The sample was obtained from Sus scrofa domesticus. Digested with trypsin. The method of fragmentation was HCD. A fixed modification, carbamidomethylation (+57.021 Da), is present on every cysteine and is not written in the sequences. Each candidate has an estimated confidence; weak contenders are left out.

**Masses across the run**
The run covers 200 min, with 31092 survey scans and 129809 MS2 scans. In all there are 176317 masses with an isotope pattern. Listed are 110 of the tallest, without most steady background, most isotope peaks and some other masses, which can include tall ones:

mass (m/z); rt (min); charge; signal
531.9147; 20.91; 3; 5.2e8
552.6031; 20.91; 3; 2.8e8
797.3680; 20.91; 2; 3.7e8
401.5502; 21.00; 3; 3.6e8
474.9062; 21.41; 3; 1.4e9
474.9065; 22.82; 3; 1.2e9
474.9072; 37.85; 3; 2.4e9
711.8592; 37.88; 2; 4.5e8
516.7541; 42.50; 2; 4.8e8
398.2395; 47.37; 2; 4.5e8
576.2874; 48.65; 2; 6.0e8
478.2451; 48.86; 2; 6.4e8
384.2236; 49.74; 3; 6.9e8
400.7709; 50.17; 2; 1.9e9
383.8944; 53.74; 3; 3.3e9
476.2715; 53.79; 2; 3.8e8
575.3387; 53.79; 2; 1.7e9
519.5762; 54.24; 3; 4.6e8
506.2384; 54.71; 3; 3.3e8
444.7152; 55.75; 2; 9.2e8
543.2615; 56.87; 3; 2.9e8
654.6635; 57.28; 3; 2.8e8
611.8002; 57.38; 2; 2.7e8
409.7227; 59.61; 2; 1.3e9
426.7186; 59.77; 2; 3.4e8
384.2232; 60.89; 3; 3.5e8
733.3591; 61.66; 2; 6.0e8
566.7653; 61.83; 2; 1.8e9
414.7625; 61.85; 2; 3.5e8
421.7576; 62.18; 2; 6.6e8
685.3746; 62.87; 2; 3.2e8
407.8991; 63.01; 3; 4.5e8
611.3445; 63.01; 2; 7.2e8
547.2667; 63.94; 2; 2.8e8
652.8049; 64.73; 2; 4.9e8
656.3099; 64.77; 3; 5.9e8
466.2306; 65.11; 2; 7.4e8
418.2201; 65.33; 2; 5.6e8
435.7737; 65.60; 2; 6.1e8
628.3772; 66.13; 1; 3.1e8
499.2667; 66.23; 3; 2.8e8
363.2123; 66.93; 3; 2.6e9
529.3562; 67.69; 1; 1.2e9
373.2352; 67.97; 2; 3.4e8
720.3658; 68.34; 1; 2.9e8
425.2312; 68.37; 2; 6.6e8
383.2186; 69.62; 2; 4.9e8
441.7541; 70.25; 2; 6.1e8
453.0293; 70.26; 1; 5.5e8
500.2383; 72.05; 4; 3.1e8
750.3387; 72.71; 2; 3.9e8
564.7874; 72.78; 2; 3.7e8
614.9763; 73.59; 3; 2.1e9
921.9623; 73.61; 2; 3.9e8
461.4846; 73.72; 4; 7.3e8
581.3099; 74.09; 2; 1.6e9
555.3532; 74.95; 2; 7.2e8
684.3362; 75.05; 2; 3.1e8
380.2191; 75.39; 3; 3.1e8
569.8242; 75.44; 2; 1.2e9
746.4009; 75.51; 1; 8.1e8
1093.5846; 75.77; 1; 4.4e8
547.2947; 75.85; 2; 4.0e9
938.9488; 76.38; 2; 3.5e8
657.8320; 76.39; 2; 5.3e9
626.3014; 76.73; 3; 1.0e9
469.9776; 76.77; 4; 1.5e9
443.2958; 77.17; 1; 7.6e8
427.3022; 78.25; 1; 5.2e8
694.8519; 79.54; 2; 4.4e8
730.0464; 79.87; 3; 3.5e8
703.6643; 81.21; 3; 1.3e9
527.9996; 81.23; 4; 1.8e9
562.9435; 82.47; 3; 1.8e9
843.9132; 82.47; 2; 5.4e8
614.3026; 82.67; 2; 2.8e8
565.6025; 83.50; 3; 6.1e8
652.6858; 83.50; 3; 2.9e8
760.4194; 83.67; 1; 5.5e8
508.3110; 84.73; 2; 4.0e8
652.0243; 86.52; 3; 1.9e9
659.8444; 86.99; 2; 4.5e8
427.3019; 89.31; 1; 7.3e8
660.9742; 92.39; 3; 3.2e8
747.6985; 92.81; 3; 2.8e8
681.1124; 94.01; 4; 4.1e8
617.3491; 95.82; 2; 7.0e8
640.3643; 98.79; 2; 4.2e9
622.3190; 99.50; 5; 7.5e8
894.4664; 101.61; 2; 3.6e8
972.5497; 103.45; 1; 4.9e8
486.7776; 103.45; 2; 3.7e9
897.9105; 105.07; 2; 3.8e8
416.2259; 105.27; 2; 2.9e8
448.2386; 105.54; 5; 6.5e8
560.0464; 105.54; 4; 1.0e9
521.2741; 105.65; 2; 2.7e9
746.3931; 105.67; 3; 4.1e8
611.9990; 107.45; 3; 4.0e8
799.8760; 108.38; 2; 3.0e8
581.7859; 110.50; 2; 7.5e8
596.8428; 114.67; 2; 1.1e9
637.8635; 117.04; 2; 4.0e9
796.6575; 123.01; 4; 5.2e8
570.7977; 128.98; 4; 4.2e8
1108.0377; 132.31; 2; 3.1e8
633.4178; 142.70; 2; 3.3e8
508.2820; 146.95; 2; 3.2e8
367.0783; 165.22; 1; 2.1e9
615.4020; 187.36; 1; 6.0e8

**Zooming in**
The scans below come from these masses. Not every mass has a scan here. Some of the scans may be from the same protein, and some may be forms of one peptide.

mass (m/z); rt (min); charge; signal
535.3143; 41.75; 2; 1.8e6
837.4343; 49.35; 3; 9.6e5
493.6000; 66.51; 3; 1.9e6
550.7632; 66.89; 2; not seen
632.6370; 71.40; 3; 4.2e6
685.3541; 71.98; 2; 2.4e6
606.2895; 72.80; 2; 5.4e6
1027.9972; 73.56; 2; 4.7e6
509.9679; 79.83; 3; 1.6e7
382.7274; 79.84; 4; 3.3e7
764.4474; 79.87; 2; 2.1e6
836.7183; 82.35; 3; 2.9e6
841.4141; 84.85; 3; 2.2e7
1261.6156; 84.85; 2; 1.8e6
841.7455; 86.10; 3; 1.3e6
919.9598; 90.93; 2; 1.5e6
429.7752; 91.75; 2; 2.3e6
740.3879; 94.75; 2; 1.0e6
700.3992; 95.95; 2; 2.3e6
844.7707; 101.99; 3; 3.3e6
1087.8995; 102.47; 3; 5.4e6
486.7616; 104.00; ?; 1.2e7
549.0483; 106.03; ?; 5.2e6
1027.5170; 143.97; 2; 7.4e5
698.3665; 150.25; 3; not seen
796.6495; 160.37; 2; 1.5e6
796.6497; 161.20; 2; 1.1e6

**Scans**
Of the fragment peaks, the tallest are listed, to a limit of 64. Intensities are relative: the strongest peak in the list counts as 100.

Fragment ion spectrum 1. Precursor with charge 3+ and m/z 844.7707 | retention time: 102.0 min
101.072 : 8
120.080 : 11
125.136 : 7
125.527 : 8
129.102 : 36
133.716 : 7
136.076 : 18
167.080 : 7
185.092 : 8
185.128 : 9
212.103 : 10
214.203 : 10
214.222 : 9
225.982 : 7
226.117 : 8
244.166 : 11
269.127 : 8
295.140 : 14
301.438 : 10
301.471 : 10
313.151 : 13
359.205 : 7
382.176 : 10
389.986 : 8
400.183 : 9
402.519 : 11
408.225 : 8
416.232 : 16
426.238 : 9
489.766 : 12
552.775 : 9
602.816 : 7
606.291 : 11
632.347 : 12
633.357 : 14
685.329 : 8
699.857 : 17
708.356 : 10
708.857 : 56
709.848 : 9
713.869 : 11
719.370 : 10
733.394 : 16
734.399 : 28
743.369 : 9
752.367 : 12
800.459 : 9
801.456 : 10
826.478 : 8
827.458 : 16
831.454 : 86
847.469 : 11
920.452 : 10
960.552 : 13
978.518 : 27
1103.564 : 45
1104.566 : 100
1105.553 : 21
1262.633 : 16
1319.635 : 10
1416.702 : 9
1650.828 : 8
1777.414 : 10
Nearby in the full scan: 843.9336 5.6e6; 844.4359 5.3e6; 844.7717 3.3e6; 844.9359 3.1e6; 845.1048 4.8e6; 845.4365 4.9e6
What each peak is: 831.45 = y8 | 129.10 = y1-H2O | 734.40 = y7 | 978.52 = y9 | 136.08 = immonium Y | 416.23 = y8++ | 960.55 = b9 | 489.77 = y9++ | 713.87 = b13++ | 847.47 = b8 | 120.08 = immonium F | 606.29 = int(PQGPPE) | 101.07 = immonium Q
Candidates, best first:
#1 KIPQGPPEIYSDTQFPSLQSTAK - strong
Source protein: CDV3 homolog (CDV3, A0A8D1R4B9)

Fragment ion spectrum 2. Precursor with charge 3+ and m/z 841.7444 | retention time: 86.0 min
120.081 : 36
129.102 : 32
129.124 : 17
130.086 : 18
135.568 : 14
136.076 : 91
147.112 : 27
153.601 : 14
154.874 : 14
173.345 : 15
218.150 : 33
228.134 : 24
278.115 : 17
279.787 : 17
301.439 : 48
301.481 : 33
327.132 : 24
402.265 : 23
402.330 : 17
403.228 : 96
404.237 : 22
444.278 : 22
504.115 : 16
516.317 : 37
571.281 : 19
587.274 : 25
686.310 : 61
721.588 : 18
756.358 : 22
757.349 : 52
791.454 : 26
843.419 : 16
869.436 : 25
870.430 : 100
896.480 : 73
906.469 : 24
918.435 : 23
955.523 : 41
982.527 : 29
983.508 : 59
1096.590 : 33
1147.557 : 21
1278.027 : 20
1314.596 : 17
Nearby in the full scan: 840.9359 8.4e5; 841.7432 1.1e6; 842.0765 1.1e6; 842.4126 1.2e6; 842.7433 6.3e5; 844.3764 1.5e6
What each peak is: 870.43 = b8 | 403.23 = y4 | 136.08 = immonium Y | 686.31 = b6 | 983.51 = b9 | 757.35 = b7 | 955.52 = a9 | 516.32 = y5 | 120.08 = immonium F | 218.15 = y2 | 129.10 = y1-H2O | 147.11 = y1 | 791.45 = y7 | 906.47 = y8 | 571.28 = b5 | 130.09 = y1-NH3 | 278.12 = int(YN)
Candidates, best first:
#1 TSRPEN[+0.9840]AIIYNNNEDFQIGQAK - very strong
Source protein: Transketolase (TKT, A0A8D2BKD7)

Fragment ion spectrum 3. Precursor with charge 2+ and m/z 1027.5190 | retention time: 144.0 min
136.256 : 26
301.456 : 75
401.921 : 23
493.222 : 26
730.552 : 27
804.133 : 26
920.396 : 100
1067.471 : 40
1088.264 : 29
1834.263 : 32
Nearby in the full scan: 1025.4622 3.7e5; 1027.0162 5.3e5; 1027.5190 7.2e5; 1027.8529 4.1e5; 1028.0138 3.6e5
What each peak is: 920.40 = y9 | 1067.47 = y10 | 493.22 = y5
Candidates, best first:
#1 IGIFTIQNVFPQSDGDSSK isolated at M+1 - weak
Source protein: Heat shock 70 kDa protein 4L (HSPA4L, A0A8D1M2E8), if the peptide is right

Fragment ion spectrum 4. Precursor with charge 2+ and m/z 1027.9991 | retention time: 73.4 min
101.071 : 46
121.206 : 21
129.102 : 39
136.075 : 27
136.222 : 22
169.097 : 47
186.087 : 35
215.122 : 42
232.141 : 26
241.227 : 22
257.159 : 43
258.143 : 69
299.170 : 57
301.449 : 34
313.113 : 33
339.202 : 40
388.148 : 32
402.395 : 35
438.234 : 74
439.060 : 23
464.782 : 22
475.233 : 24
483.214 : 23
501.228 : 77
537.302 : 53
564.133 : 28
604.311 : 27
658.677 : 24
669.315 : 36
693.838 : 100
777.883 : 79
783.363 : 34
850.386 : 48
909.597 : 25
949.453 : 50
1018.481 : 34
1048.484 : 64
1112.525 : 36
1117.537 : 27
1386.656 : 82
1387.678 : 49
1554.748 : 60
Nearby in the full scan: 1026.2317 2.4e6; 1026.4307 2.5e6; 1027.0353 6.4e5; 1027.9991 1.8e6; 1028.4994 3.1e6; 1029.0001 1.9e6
What each peak is: 693.84 = y11++ | 1386.66 = y11 | 777.88 = y13++ | 501.23 = b5 | 438.23 = y3 | 258.14 = y2-NH3 | 1048.48 = y8 | 1554.75 = y13 | 299.17 = b3 | 537.30 = y4 | 169.10 = int(PA) | 101.07 = immonium Q | 257.16 = y2-H2O | 339.20 = int(PLQ) | 129.10 = y1-H2O | 669.32 = b7 | 186.09 = int(GQ) | 783.36 = y6 | 136.08 = immonium Y | 604.31 = int(PLQHQ) | 483.21 = b5-H2O
Candidates, best first:
#1 LGQSDPAPLQHQMDVYQK - strong
Source protein: Transketolase (TKT, A0A8D2BKD7)

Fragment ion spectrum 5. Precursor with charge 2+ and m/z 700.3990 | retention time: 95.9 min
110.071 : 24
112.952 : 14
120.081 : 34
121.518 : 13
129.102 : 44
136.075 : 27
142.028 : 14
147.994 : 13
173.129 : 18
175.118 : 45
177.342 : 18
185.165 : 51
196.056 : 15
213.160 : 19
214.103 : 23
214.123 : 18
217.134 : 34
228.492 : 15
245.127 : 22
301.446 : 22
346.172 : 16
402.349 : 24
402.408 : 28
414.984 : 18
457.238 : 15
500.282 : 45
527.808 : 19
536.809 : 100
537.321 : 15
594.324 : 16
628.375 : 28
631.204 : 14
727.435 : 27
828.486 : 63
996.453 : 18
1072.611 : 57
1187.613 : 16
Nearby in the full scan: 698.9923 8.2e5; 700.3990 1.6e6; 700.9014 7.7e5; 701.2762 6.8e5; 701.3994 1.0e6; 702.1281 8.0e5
What each peak is: 536.81 = y9++ | 828.49 = y7 | 1072.61 = y9 | 185.17 = a2 | 500.28 = y4 | 175.12 = y1 | 120.08 = immonium F | 217.13 = int(PF-CO) | 628.38 = y5 | 727.44 = y6 | 245.13 = int(PF) | 527.81 = y9-H2O++ | 213.16 = b2 | 346.17 = int(PFT) | 594.32 = y10++
Candidates, best first:
#1 VLDPFTVKPLDR - very strong
Source protein: Transketolase (TKT, A0A8D2BKD7)

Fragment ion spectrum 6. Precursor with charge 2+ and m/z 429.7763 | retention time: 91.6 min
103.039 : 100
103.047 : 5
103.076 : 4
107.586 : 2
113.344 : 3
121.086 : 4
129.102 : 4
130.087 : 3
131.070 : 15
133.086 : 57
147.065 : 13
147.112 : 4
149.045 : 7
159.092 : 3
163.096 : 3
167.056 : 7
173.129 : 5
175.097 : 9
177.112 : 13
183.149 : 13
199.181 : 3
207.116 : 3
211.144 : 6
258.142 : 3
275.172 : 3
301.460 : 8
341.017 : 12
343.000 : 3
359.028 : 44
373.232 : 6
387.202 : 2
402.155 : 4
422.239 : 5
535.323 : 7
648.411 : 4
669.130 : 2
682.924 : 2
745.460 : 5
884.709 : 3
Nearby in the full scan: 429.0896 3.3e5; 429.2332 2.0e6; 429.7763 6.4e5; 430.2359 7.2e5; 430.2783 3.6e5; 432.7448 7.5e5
What each peak is: 183.15 = a2 | 535.32 = y4 | 211.14 = b2 | 373.23 = y6++ | 745.46 = y6 | 422.24 = y3 | 129.10 = y1-H2O | 648.41 = y5 | 147.11 = y1 | 130.09 = y1-NH3 | 258.14 = y2-NH3 | 275.17 = y2
Candidates, best first:
#1 IPLIFQK - strong
Source protein: Rho GTPase-activating protein 18 (ARHGAP18, A0A0B8S0B9)

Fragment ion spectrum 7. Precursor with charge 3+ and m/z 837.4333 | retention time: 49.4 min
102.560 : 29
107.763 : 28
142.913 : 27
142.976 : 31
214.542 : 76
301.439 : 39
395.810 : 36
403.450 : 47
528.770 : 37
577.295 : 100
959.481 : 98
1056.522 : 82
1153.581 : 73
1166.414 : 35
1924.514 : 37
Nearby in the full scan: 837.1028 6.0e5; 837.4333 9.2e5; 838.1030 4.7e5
What each peak is: 577.30 = y11++ | 959.48 = y9 | 1056.52 = y10 | 1153.58 = y11 | 528.77 = y10++
Candidates, best first:
#1 VLGQSSSKPTAAATGPPPPNTSSTQK isolated at M+1 - weak
Source protein: Activity-dependent neuroprotector homeobox protein (ADNP, A0A4X1UJE1), if the peptide is right

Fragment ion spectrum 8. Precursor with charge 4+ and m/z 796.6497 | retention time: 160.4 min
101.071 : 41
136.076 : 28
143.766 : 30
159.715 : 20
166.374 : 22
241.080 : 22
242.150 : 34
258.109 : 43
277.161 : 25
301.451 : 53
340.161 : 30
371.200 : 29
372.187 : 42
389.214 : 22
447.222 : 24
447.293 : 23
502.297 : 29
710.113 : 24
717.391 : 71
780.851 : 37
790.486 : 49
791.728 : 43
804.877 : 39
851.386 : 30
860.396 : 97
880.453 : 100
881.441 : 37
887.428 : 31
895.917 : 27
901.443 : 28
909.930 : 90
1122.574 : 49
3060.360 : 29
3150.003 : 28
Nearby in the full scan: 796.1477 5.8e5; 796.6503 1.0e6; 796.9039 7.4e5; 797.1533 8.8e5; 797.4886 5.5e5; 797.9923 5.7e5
What each peak is: 880.45 = y7 | 860.40 = b15++ | 909.93 = b16++ | 717.39 = y6 | 1122.57 = y9 | 258.11 = int(QE) | 372.19 = y3-NH3 | 101.07 = immonium Q | 242.15 = int(IQ) | 851.39 = b15-H2O++ | 340.16 = int(PQN) | 371.20 = y3-H2O | 502.30 = y4 | 136.08 = immonium Y | 389.21 = y3
Candidates, best first:
#1 ESWHGKPLPQNMADQVIQEIYSQIQNK isolated at M+2 - strong
Source protein: Transketolase (TKT, A0A8D2BKD7)

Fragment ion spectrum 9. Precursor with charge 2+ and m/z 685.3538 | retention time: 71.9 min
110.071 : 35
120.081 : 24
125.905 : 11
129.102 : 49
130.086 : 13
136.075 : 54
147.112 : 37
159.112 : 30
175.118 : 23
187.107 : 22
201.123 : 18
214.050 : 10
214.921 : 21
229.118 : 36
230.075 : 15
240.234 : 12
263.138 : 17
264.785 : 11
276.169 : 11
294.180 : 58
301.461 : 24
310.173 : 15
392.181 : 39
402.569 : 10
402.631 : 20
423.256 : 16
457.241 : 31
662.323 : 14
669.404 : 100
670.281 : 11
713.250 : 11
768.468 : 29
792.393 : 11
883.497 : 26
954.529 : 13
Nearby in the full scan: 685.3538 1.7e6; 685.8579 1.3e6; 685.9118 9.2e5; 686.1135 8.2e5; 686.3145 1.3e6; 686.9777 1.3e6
What each peak is: 669.40 = y6 | 159.11 = a2 | 768.47 = y7 | 883.50 = y8 | 175.12 = y1 | 187.11 = b2 | 954.53 = y9
Candidates, best first:
#1 SVNDADVPQGVIR - very strong
Source protein: Rho GTPase-activating protein 18 (ARHGAP18, A0A0B8S0B9)

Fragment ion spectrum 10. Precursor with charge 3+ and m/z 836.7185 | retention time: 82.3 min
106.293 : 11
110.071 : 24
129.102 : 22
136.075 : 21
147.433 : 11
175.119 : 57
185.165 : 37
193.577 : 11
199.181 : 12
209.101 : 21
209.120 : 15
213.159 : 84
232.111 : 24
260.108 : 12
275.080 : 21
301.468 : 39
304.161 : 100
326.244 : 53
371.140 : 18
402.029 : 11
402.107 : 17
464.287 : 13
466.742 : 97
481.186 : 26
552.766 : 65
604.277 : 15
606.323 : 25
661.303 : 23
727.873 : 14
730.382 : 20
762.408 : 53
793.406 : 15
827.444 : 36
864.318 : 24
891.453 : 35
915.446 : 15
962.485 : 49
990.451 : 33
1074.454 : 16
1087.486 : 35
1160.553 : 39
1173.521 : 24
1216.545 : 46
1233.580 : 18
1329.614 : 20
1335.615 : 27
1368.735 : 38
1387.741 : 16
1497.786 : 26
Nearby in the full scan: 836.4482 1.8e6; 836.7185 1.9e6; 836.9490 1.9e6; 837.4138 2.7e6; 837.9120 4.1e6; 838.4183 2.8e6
What each peak is: 175.12 = y1 | 762.41 = y8 | 962.49 = y10 | 891.45 = y9 | 1335.62 = y14 | 481.19 = b10++ | 606.32 = y6 | 1173.52 = b12 | 864.32 = b9 | 275.08 = int(CGG) | 1074.45 = b11
Candidates, best first:
#1 DSCKGDSGGPLVCGGVAEGVVTSGSR - strong
Source protein: Complement factor D (CFD, P51779)

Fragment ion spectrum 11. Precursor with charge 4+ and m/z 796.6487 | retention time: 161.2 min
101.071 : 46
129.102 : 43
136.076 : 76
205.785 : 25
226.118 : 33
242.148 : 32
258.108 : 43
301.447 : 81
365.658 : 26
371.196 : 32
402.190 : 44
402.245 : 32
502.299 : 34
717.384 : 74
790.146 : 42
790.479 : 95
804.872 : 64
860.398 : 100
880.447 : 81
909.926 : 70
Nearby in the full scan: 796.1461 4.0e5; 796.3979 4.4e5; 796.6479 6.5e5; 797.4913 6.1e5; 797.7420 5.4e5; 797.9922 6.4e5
What each peak is: 860.40 = b15++ | 880.45 = y7 | 136.08 = immonium Y | 717.38 = y6 | 909.93 = b16++ | 101.07 = immonium Q | 129.10 = y1-H2O | 258.11 = int(QE) | 502.30 = y4 | 226.12 = int(PQ) | 242.15 = int(IQ)
Candidates, best first:
#1 ESWHGKPLPQNMADQVIQEIYSQIQNK isolated at M+2 - weak
Source protein: Transketolase (TKT, A0A8D2BKD7), if the peptide is right

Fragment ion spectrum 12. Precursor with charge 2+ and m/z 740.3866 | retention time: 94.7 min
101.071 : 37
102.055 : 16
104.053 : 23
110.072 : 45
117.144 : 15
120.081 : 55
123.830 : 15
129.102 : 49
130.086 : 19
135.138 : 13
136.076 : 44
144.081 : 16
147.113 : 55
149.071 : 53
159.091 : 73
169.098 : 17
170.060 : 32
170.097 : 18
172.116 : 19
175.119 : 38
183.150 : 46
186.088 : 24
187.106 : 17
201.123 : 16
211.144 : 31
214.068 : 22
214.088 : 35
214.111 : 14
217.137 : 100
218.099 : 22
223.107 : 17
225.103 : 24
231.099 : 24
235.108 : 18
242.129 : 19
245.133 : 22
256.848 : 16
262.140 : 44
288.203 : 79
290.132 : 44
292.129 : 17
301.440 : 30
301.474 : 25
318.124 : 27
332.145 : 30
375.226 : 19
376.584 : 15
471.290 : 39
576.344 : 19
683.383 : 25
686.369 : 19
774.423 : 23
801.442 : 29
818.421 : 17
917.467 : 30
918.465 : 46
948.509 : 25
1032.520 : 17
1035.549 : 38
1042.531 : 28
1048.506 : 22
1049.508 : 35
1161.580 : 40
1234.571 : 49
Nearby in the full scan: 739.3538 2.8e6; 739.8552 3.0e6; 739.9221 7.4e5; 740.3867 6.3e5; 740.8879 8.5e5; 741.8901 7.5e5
What each peak is: 147.11 = y1 | 120.08 = immonium F | 129.10 = y1-H2O | 471.29 = y5 | 1035.55 = y11 | 332.15 = b3 | 801.44 = y9 | 948.51 = y10 | 231.10 = b2 | 130.09 = y1-NH3 | 102.06 = immonium E
Candidates, best first:
#1 TETISFGSVSPGGIK - very strong
Source protein: Protein 4.1 (EPB41L3, A0A8D0YFL2)

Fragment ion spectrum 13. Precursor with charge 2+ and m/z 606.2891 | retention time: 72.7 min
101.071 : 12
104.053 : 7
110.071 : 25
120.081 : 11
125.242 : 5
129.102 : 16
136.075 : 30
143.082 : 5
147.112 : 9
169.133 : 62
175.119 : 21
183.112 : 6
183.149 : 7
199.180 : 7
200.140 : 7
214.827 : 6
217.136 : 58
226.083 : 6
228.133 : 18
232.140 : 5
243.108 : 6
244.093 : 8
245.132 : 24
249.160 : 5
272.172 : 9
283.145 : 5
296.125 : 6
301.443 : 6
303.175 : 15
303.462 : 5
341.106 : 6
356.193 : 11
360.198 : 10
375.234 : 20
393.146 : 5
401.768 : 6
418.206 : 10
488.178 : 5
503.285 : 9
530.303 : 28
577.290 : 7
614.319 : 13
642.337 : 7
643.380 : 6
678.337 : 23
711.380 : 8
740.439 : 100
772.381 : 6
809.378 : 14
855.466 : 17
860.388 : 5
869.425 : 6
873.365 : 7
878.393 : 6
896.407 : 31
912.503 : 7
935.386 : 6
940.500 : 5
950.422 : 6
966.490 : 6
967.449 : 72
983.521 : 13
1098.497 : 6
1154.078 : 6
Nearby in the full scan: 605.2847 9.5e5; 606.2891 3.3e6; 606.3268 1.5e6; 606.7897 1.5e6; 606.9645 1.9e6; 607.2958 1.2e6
What each peak is: 967.45 = y9 | 217.14 = a2 | 896.41 = y8 | 245.13 = b2 | 678.34 = y6 | 175.12 = y1 | 375.23 = y3 | 809.38 = y7 | 577.29 = y5 | 104.05 = immonium M | 878.39 = y8-H2O | 1098.50 = y10 | 950.42 = y9-NH3
Candidates, best first:
#1 LMASMTSDSLR - very strong
Source protein: Coagulation factor XIII A chain (F13A1, A0A8D0SF31)

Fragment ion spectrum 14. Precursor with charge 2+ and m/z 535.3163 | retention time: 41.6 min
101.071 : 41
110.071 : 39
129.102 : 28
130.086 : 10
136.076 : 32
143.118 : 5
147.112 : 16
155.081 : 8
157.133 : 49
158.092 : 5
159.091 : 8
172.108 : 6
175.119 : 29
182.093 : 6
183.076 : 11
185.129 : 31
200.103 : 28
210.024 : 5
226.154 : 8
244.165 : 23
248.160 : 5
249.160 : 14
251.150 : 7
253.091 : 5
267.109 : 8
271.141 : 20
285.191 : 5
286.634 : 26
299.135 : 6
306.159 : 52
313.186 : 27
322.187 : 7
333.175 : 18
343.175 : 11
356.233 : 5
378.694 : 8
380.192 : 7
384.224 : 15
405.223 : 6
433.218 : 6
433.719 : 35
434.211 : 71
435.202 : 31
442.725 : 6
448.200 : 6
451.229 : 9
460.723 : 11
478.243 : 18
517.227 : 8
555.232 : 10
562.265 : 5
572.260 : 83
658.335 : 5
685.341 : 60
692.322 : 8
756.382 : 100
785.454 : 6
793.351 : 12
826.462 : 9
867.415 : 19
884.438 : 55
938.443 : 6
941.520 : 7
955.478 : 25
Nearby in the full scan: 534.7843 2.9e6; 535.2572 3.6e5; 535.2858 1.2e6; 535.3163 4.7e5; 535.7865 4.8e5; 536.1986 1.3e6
What each peak is: 129.10 = y1-H2O | 244.17 = y2 | 147.11 = y1 | 130.09 = y1-NH3 | 826.46 = b8 | 226.15 = b2 | 941.52 = y9 | 405.22 = b8-NH3++
Candidates, best first:
#1 KPLSTEGIPK - strong
Source protein: Coagulation factor XIII A chain (F13A1, A0A8D0SF31)
Probably mixed in: LAQALHEMR (2+, m/z 534.78): 175.12 = y1 | 185.13 = b2 | 306.16 = y2 | 313.19 = b3 | 384.22 = b4 | 435.20 = y3 | 572.26 = y4 | 685.34 = y5 | 756.38 = y6 | 884.44 = y7 | 955.48 = y8

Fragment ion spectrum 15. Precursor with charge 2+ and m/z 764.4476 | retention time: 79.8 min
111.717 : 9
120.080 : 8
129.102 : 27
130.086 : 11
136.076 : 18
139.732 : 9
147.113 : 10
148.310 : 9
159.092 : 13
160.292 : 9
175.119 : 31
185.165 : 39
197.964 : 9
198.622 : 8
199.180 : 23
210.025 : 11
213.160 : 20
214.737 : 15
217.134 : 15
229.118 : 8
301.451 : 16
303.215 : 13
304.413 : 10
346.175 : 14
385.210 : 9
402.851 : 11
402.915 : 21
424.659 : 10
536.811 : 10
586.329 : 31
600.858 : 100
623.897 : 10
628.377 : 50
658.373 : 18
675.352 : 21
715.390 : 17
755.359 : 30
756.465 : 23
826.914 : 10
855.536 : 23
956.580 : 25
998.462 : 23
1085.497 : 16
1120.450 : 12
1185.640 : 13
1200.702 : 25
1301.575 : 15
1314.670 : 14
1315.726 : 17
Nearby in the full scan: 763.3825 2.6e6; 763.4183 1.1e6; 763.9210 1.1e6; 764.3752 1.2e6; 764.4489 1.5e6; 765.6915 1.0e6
Compared with scan 5, the neutral mass is about 128.10 Da heavier. Shared peaks include that scan's b2. Moved by the same mass: that scan's y1 to 303.22 (y2 here), y4 to 628.38 (y5 here), y5 to 756.47 (y6 here), y6 to 855.54 (y7 here), y7 to 956.58 (y8 here).
What each peak is: 600.86 = y10++ | 628.38 = y5 | 185.17 = a2 | 129.10 = y1-H2O | 1200.70 = y10 | 956.58 = y8 | 756.47 = y6 | 855.54 = y7 | 213.16 = b2 | 658.37 = y11++ | 1315.73 = y11 | 346.18 = int(PFT) | 303.22 = y2 | 130.09 = y1-NH3 | 147.11 = y1 | 120.08 = immonium F | 229.12 = int(LD)
Candidates, best first:
#1 VLDPFTVKPLDRK - very strong
Source protein: Transketolase (TKT, A0A8D2BKD7)

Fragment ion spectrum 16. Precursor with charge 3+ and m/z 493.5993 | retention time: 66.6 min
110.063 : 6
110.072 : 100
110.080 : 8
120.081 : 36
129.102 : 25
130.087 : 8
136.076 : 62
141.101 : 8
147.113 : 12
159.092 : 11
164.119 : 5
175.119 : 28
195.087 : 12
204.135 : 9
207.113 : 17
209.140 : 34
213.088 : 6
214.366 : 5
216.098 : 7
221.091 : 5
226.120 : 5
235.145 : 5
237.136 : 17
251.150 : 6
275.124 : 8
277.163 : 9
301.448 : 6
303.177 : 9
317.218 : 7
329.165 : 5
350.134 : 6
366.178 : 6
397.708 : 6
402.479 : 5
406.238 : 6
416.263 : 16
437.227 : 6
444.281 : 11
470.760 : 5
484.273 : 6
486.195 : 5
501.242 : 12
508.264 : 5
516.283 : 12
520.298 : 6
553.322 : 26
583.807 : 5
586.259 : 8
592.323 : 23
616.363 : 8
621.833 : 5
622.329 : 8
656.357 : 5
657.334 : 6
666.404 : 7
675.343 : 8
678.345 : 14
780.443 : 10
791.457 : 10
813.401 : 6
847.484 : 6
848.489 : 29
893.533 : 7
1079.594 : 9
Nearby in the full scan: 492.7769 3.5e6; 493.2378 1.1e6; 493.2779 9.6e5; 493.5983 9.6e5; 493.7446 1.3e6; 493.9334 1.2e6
What each peak is: 110.07 = immonium H | 136.08 = immonium Y | 209.14 = a2 | 175.12 = y1 | 553.32 = y4 | 237.14 = b2 | 416.26 = y3 | 780.44 = y6 | 1079.59 = y9 | 303.18 = y2 | 277.16 = y4++ | 586.26 = b5 | 666.40 = y5 | 893.53 = y7 | 813.40 = b7 | 251.15 = int(LH) | 350.13 = int(YGE) | 221.09 = int(YG) | 621.83 = y10++
Candidates, best first:
#1 HVYGELNLHIQR - very strong
Source protein: Coagulation factor XIII A chain (F13A1, A0A8D0SF31)

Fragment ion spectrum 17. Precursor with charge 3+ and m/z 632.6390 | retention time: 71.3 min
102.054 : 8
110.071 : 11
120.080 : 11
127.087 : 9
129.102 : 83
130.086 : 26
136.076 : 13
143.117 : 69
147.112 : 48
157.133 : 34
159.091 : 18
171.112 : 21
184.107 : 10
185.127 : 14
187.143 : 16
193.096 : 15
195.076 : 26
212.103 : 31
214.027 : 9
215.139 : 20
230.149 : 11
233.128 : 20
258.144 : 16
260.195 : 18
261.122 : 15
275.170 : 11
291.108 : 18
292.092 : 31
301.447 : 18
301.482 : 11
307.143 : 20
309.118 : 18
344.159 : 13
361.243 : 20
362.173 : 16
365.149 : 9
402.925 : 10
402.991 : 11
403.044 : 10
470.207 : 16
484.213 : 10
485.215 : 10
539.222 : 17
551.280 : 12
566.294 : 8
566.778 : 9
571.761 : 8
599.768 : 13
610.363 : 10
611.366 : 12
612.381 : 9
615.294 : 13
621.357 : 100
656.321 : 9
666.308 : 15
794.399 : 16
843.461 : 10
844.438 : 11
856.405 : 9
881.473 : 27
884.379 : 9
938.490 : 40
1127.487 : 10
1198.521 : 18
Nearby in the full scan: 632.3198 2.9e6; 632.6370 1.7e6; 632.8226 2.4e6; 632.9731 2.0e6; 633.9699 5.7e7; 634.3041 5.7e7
What each peak is: 129.10 = y1-H2O | 147.11 = y1 | 157.13 = a2 | 130.09 = y1-NH3 | 159.09 = immonium W | 258.14 = y2-NH3 | 794.40 = y6 | 666.31 = y5 | 185.13 = b2 | 551.28 = y4 | 120.08 = immonium F | 275.17 = y2 | 102.05 = immonium E
Candidates, best first:
#1 ALTKEEDEWKDFEQK - strong
Source protein: CDV3 homolog (CDV3, A0A8D1R4B9)

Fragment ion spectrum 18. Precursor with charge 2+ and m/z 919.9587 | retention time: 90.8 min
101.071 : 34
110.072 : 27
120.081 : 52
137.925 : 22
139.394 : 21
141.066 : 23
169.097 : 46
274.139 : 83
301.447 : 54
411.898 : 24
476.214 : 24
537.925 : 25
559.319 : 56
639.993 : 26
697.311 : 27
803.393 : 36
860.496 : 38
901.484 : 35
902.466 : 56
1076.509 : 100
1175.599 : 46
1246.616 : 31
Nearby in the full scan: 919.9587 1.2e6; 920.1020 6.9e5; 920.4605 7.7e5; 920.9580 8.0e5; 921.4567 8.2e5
What each peak is: 1076.51 = y10 | 274.14 = int(VSS) | 902.47 = y8 | 559.32 = y5 | 120.08 = immonium F | 1175.60 = y11 | 803.39 = y7 | 1246.62 = y12
Candidates, best first:
#1 VTFGSTAVSSVEDTPVSR - strong
Source protein: Golgi associated, gamma adaptin ear containing, ARF binding protein 2 (A0A8D1L969)

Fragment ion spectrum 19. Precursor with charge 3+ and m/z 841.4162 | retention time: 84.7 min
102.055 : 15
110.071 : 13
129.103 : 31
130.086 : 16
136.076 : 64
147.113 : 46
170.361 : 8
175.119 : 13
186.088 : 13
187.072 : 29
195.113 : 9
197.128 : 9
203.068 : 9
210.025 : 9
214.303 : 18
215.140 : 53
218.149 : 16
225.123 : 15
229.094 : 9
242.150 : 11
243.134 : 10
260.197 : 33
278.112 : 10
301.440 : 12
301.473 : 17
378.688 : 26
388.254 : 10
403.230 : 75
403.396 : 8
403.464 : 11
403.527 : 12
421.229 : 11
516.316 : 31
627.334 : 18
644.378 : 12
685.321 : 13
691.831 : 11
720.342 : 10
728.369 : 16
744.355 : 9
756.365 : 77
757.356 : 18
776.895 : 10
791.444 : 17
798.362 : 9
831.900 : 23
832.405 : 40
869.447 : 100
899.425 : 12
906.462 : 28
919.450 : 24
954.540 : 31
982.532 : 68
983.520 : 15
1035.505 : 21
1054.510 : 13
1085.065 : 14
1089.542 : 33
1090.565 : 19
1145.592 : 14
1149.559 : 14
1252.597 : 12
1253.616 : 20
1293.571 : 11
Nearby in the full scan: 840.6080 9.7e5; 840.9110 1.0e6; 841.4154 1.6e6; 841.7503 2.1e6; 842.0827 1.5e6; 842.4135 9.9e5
Relative to scan 2, the neutral mass is about 0.98 Da lighter. Recurring here: scan 2's y1, y2, y4, y5, y7 and y8. Moved by the same mass: that scan's b6 to 685.32, b7 to 756.37, b8 to 869.45, b9 to 982.53.
What each peak is: 869.45 = b8 | 756.37 = b7 | 403.23 = y4 | 982.53 = b9 | 136.08 = immonium Y | 147.11 = y1 | 1089.54 = y19++ | 954.54 = a9 | 129.10 = y1-H2O | 516.32 = y5 | 906.46 = y8 | 378.69 = b7++ | 919.45 = y16++ | 1035.51 = y9 | 627.33 = y6-NH3 | 791.44 = y7 | 218.15 = y2 | 130.09 = y1-NH3 | 728.37 = a7 | 102.06 = immonium E | 1149.56 = y10 | 1145.59 = b10 | 186.09 = int(NA) | 685.32 = b6 | 644.38 = y6 | 242.15 = int(QI) | 278.11 = int(YN) | 229.09 = int(NN) | 744.36 = b13++
Candidates, best first:
#1 TSRPENAIIYNNNEDFQIGQAK - very strong
Source protein: Transketolase (TKT, A0A8D2BKD7)

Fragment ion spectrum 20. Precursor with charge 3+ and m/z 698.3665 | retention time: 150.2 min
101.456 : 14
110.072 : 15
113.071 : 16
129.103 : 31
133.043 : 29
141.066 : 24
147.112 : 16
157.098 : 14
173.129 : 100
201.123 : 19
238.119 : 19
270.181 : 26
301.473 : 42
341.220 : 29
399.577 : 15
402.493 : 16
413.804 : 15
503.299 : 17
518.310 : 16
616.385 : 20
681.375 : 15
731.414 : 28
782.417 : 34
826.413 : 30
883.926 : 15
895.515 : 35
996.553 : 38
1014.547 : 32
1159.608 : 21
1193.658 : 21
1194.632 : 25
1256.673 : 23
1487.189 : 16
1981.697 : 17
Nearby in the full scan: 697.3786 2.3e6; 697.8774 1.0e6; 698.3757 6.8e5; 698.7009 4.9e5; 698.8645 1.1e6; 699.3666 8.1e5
What each peak is: 996.55 = y9-H2O | 1014.55 = y9 | 129.10 = a1 | 826.41 = y15++ | 341.22 = b3 | 731.41 = y6 | 270.18 = b2 | 616.39 = y5 | 503.30 = y4 | 157.10 = b1
Candidates, best first:
#1 [+43.0058]-ILATPPQEDAPSVDITNIR - weak
Source protein: Transketolase (TKT, A0A8D2BKD7), if the peptide is right

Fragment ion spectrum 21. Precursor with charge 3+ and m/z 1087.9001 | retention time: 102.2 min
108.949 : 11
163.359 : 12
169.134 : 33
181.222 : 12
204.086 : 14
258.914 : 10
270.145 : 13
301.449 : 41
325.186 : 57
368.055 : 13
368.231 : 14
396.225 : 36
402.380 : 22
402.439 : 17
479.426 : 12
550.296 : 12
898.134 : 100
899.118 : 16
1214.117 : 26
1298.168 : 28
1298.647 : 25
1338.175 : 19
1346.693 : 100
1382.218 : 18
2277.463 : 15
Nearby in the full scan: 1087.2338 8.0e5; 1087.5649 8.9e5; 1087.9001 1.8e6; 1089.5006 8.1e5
What each peak is: 1346.69 = y26++ | 325.19 = int(PVQ) | 396.23 = int(APVQ) | 1298.17 = y25++ | 1214.12 = y23++ | 1338.18 = y26-NH3++ | 1382.22 = b27++ | 270.15 = b3 | 550.30 = b6-H2O
Candidates, best first:
#1 TAPVQAPPAPVVVSETPEPTMTSGVYRPPGAR isolated at M+2 - weak
Source protein: CDV3 homolog (CDV3, A0A8D1R4B9), if the peptide is right

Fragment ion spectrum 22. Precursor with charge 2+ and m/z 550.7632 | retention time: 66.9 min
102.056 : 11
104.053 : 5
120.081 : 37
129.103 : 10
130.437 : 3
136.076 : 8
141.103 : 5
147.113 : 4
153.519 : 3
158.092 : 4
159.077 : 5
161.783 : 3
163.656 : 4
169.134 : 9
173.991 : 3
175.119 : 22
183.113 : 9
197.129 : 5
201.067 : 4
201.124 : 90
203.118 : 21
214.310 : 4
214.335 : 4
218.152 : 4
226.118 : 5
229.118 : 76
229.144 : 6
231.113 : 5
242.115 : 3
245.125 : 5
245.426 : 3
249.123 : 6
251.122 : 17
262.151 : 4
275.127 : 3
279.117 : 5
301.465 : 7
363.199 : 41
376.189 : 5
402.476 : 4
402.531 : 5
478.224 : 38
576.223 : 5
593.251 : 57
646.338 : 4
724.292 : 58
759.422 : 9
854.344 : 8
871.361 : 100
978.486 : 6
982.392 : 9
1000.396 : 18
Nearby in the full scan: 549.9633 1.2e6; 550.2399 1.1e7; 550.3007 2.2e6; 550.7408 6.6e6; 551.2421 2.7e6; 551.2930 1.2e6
What each peak is: 871.36 = y7 | 724.29 = y6 | 120.08 = immonium F | 175.12 = y1 | 854.34 = y7-NH3 | 245.13 = y2-NH3 | 158.09 = y1-NH3 | 262.15 = y2
Candidates, best first:
#1 KTFNTCSSR - weak
Source protein: G-protein coupled receptors family 1 profile domain-containing protein (LOC100156511, A0A287AXX2), if the peptide is right
Probably mixed in: VEFMDDTSR (2+, m/z 550.24): 229.12 = b2 | 363.20 = y3 | 376.19 = b3 | 478.22 = y4 | 593.25 = y5

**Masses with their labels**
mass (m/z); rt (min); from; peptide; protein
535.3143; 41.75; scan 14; KPLSTEGIPK; F13A1
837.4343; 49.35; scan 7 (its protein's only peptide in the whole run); VLGQSSSKPTAAATGPPPPNTSSTQK isolated at M+1 (uncertain); ADNP, if the peptide is right (rests on one peptide)
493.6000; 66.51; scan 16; HVYGELNLHIQR; F13A1
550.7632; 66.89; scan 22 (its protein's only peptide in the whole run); KTFNTCSSR (uncertain); G-protein coupled receptors family 1 profile domain-containing protein (A0A287AXX2), if the peptide is right (rests on one peptide)
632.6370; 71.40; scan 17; ALTKEEDEWKDFEQK; CDV3
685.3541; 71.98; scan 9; SVNDADVPQGVIR; ARHGAP18
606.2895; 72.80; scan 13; LMASMTSDSLR; F13A1
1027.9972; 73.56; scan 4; LGQSDPAPLQHQMDVYQK; TKT
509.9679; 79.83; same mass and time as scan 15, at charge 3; VLDPFTVKPLDRK; TKT
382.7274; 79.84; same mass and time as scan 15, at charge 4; VLDPFTVKPLDRK; TKT
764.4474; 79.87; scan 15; VLDPFTVKPLDRK; TKT
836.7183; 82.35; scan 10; DSCKGDSGGPLVCGGVAEGVVTSGSR; CFD
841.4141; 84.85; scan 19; TSRPENAIIYNNNEDFQIGQAK; TKT
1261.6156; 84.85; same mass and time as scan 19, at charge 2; TSRPENAIIYNNNEDFQIGQAK; TKT
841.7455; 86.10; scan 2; TSRPEN[+0.9840]AIIYNNNEDFQIGQAK; TKT
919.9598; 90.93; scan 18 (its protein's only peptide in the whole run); VTFGSTAVSSVEDTPVSR; Golgi associated, gamma adaptin ear containing, ARF binding protein 2 (A0A8D1L969) (rests on one peptide)
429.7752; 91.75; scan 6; IPLIFQK; ARHGAP18
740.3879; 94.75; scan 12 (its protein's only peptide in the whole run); TETISFGSVSPGGIK; EPB41L3 (rests on one peptide)
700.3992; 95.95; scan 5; VLDPFTVKPLDR; TKT
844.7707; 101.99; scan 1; KIPQGPPEIYSDTQFPSLQSTAK; CDV3
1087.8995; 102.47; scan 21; TAPVQAPPAPVVVSETPEPTMTSGVYRPPGAR isolated at M+2 (uncertain); CDV3, if the peptide is right
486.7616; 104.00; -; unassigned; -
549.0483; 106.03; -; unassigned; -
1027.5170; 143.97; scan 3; IGIFTIQNVFPQSDGDSSK isolated at M+1 (uncertain); HSPA4L, if the peptide is right
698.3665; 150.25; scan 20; [+43.0058]-ILATPPQEDAPSVDITNIR (only a guess); TKT, if the peptide is right
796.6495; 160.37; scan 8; ESWHGKPLPQNMADQVIQEIYSQIQNK isolated at M+2; TKT
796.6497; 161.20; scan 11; ESWHGKPLPQNMADQVIQEIYSQIQNK isolated at M+2 (uncertain); TKT, if the peptide is right

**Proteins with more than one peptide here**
- Scans 1 and 17: 2 peptides of CDV3 homolog (CDV3, A0A8D1R4B9). These scans cover residues 82-96 and 187-209 of its 264 residues. Scan 21 may belong here too.
- Scans 2, 4, 5, 8, 15 and 19: 5 peptides of Transketolase (TKT, A0A8D2BKD7). These scans cover residues 299-316, 367-393, 584-605 and 643-655 of its 735 residues. Scans 11 and 20 may belong here too.
- Scans 6 and 9: 2 peptides of Rho GTPase-activating protein 18 (ARHGAP18, A0A0B8S0B9). These scans cover residues 343-349 and 569-581 of its 665 residues.
- Scans 13, 14 and 16: 3 peptides of Coagulation factor XIII A chain (F13A1, A0A8D0SF31). These scans cover residues 508-517 and 748-770 of its 774 residues.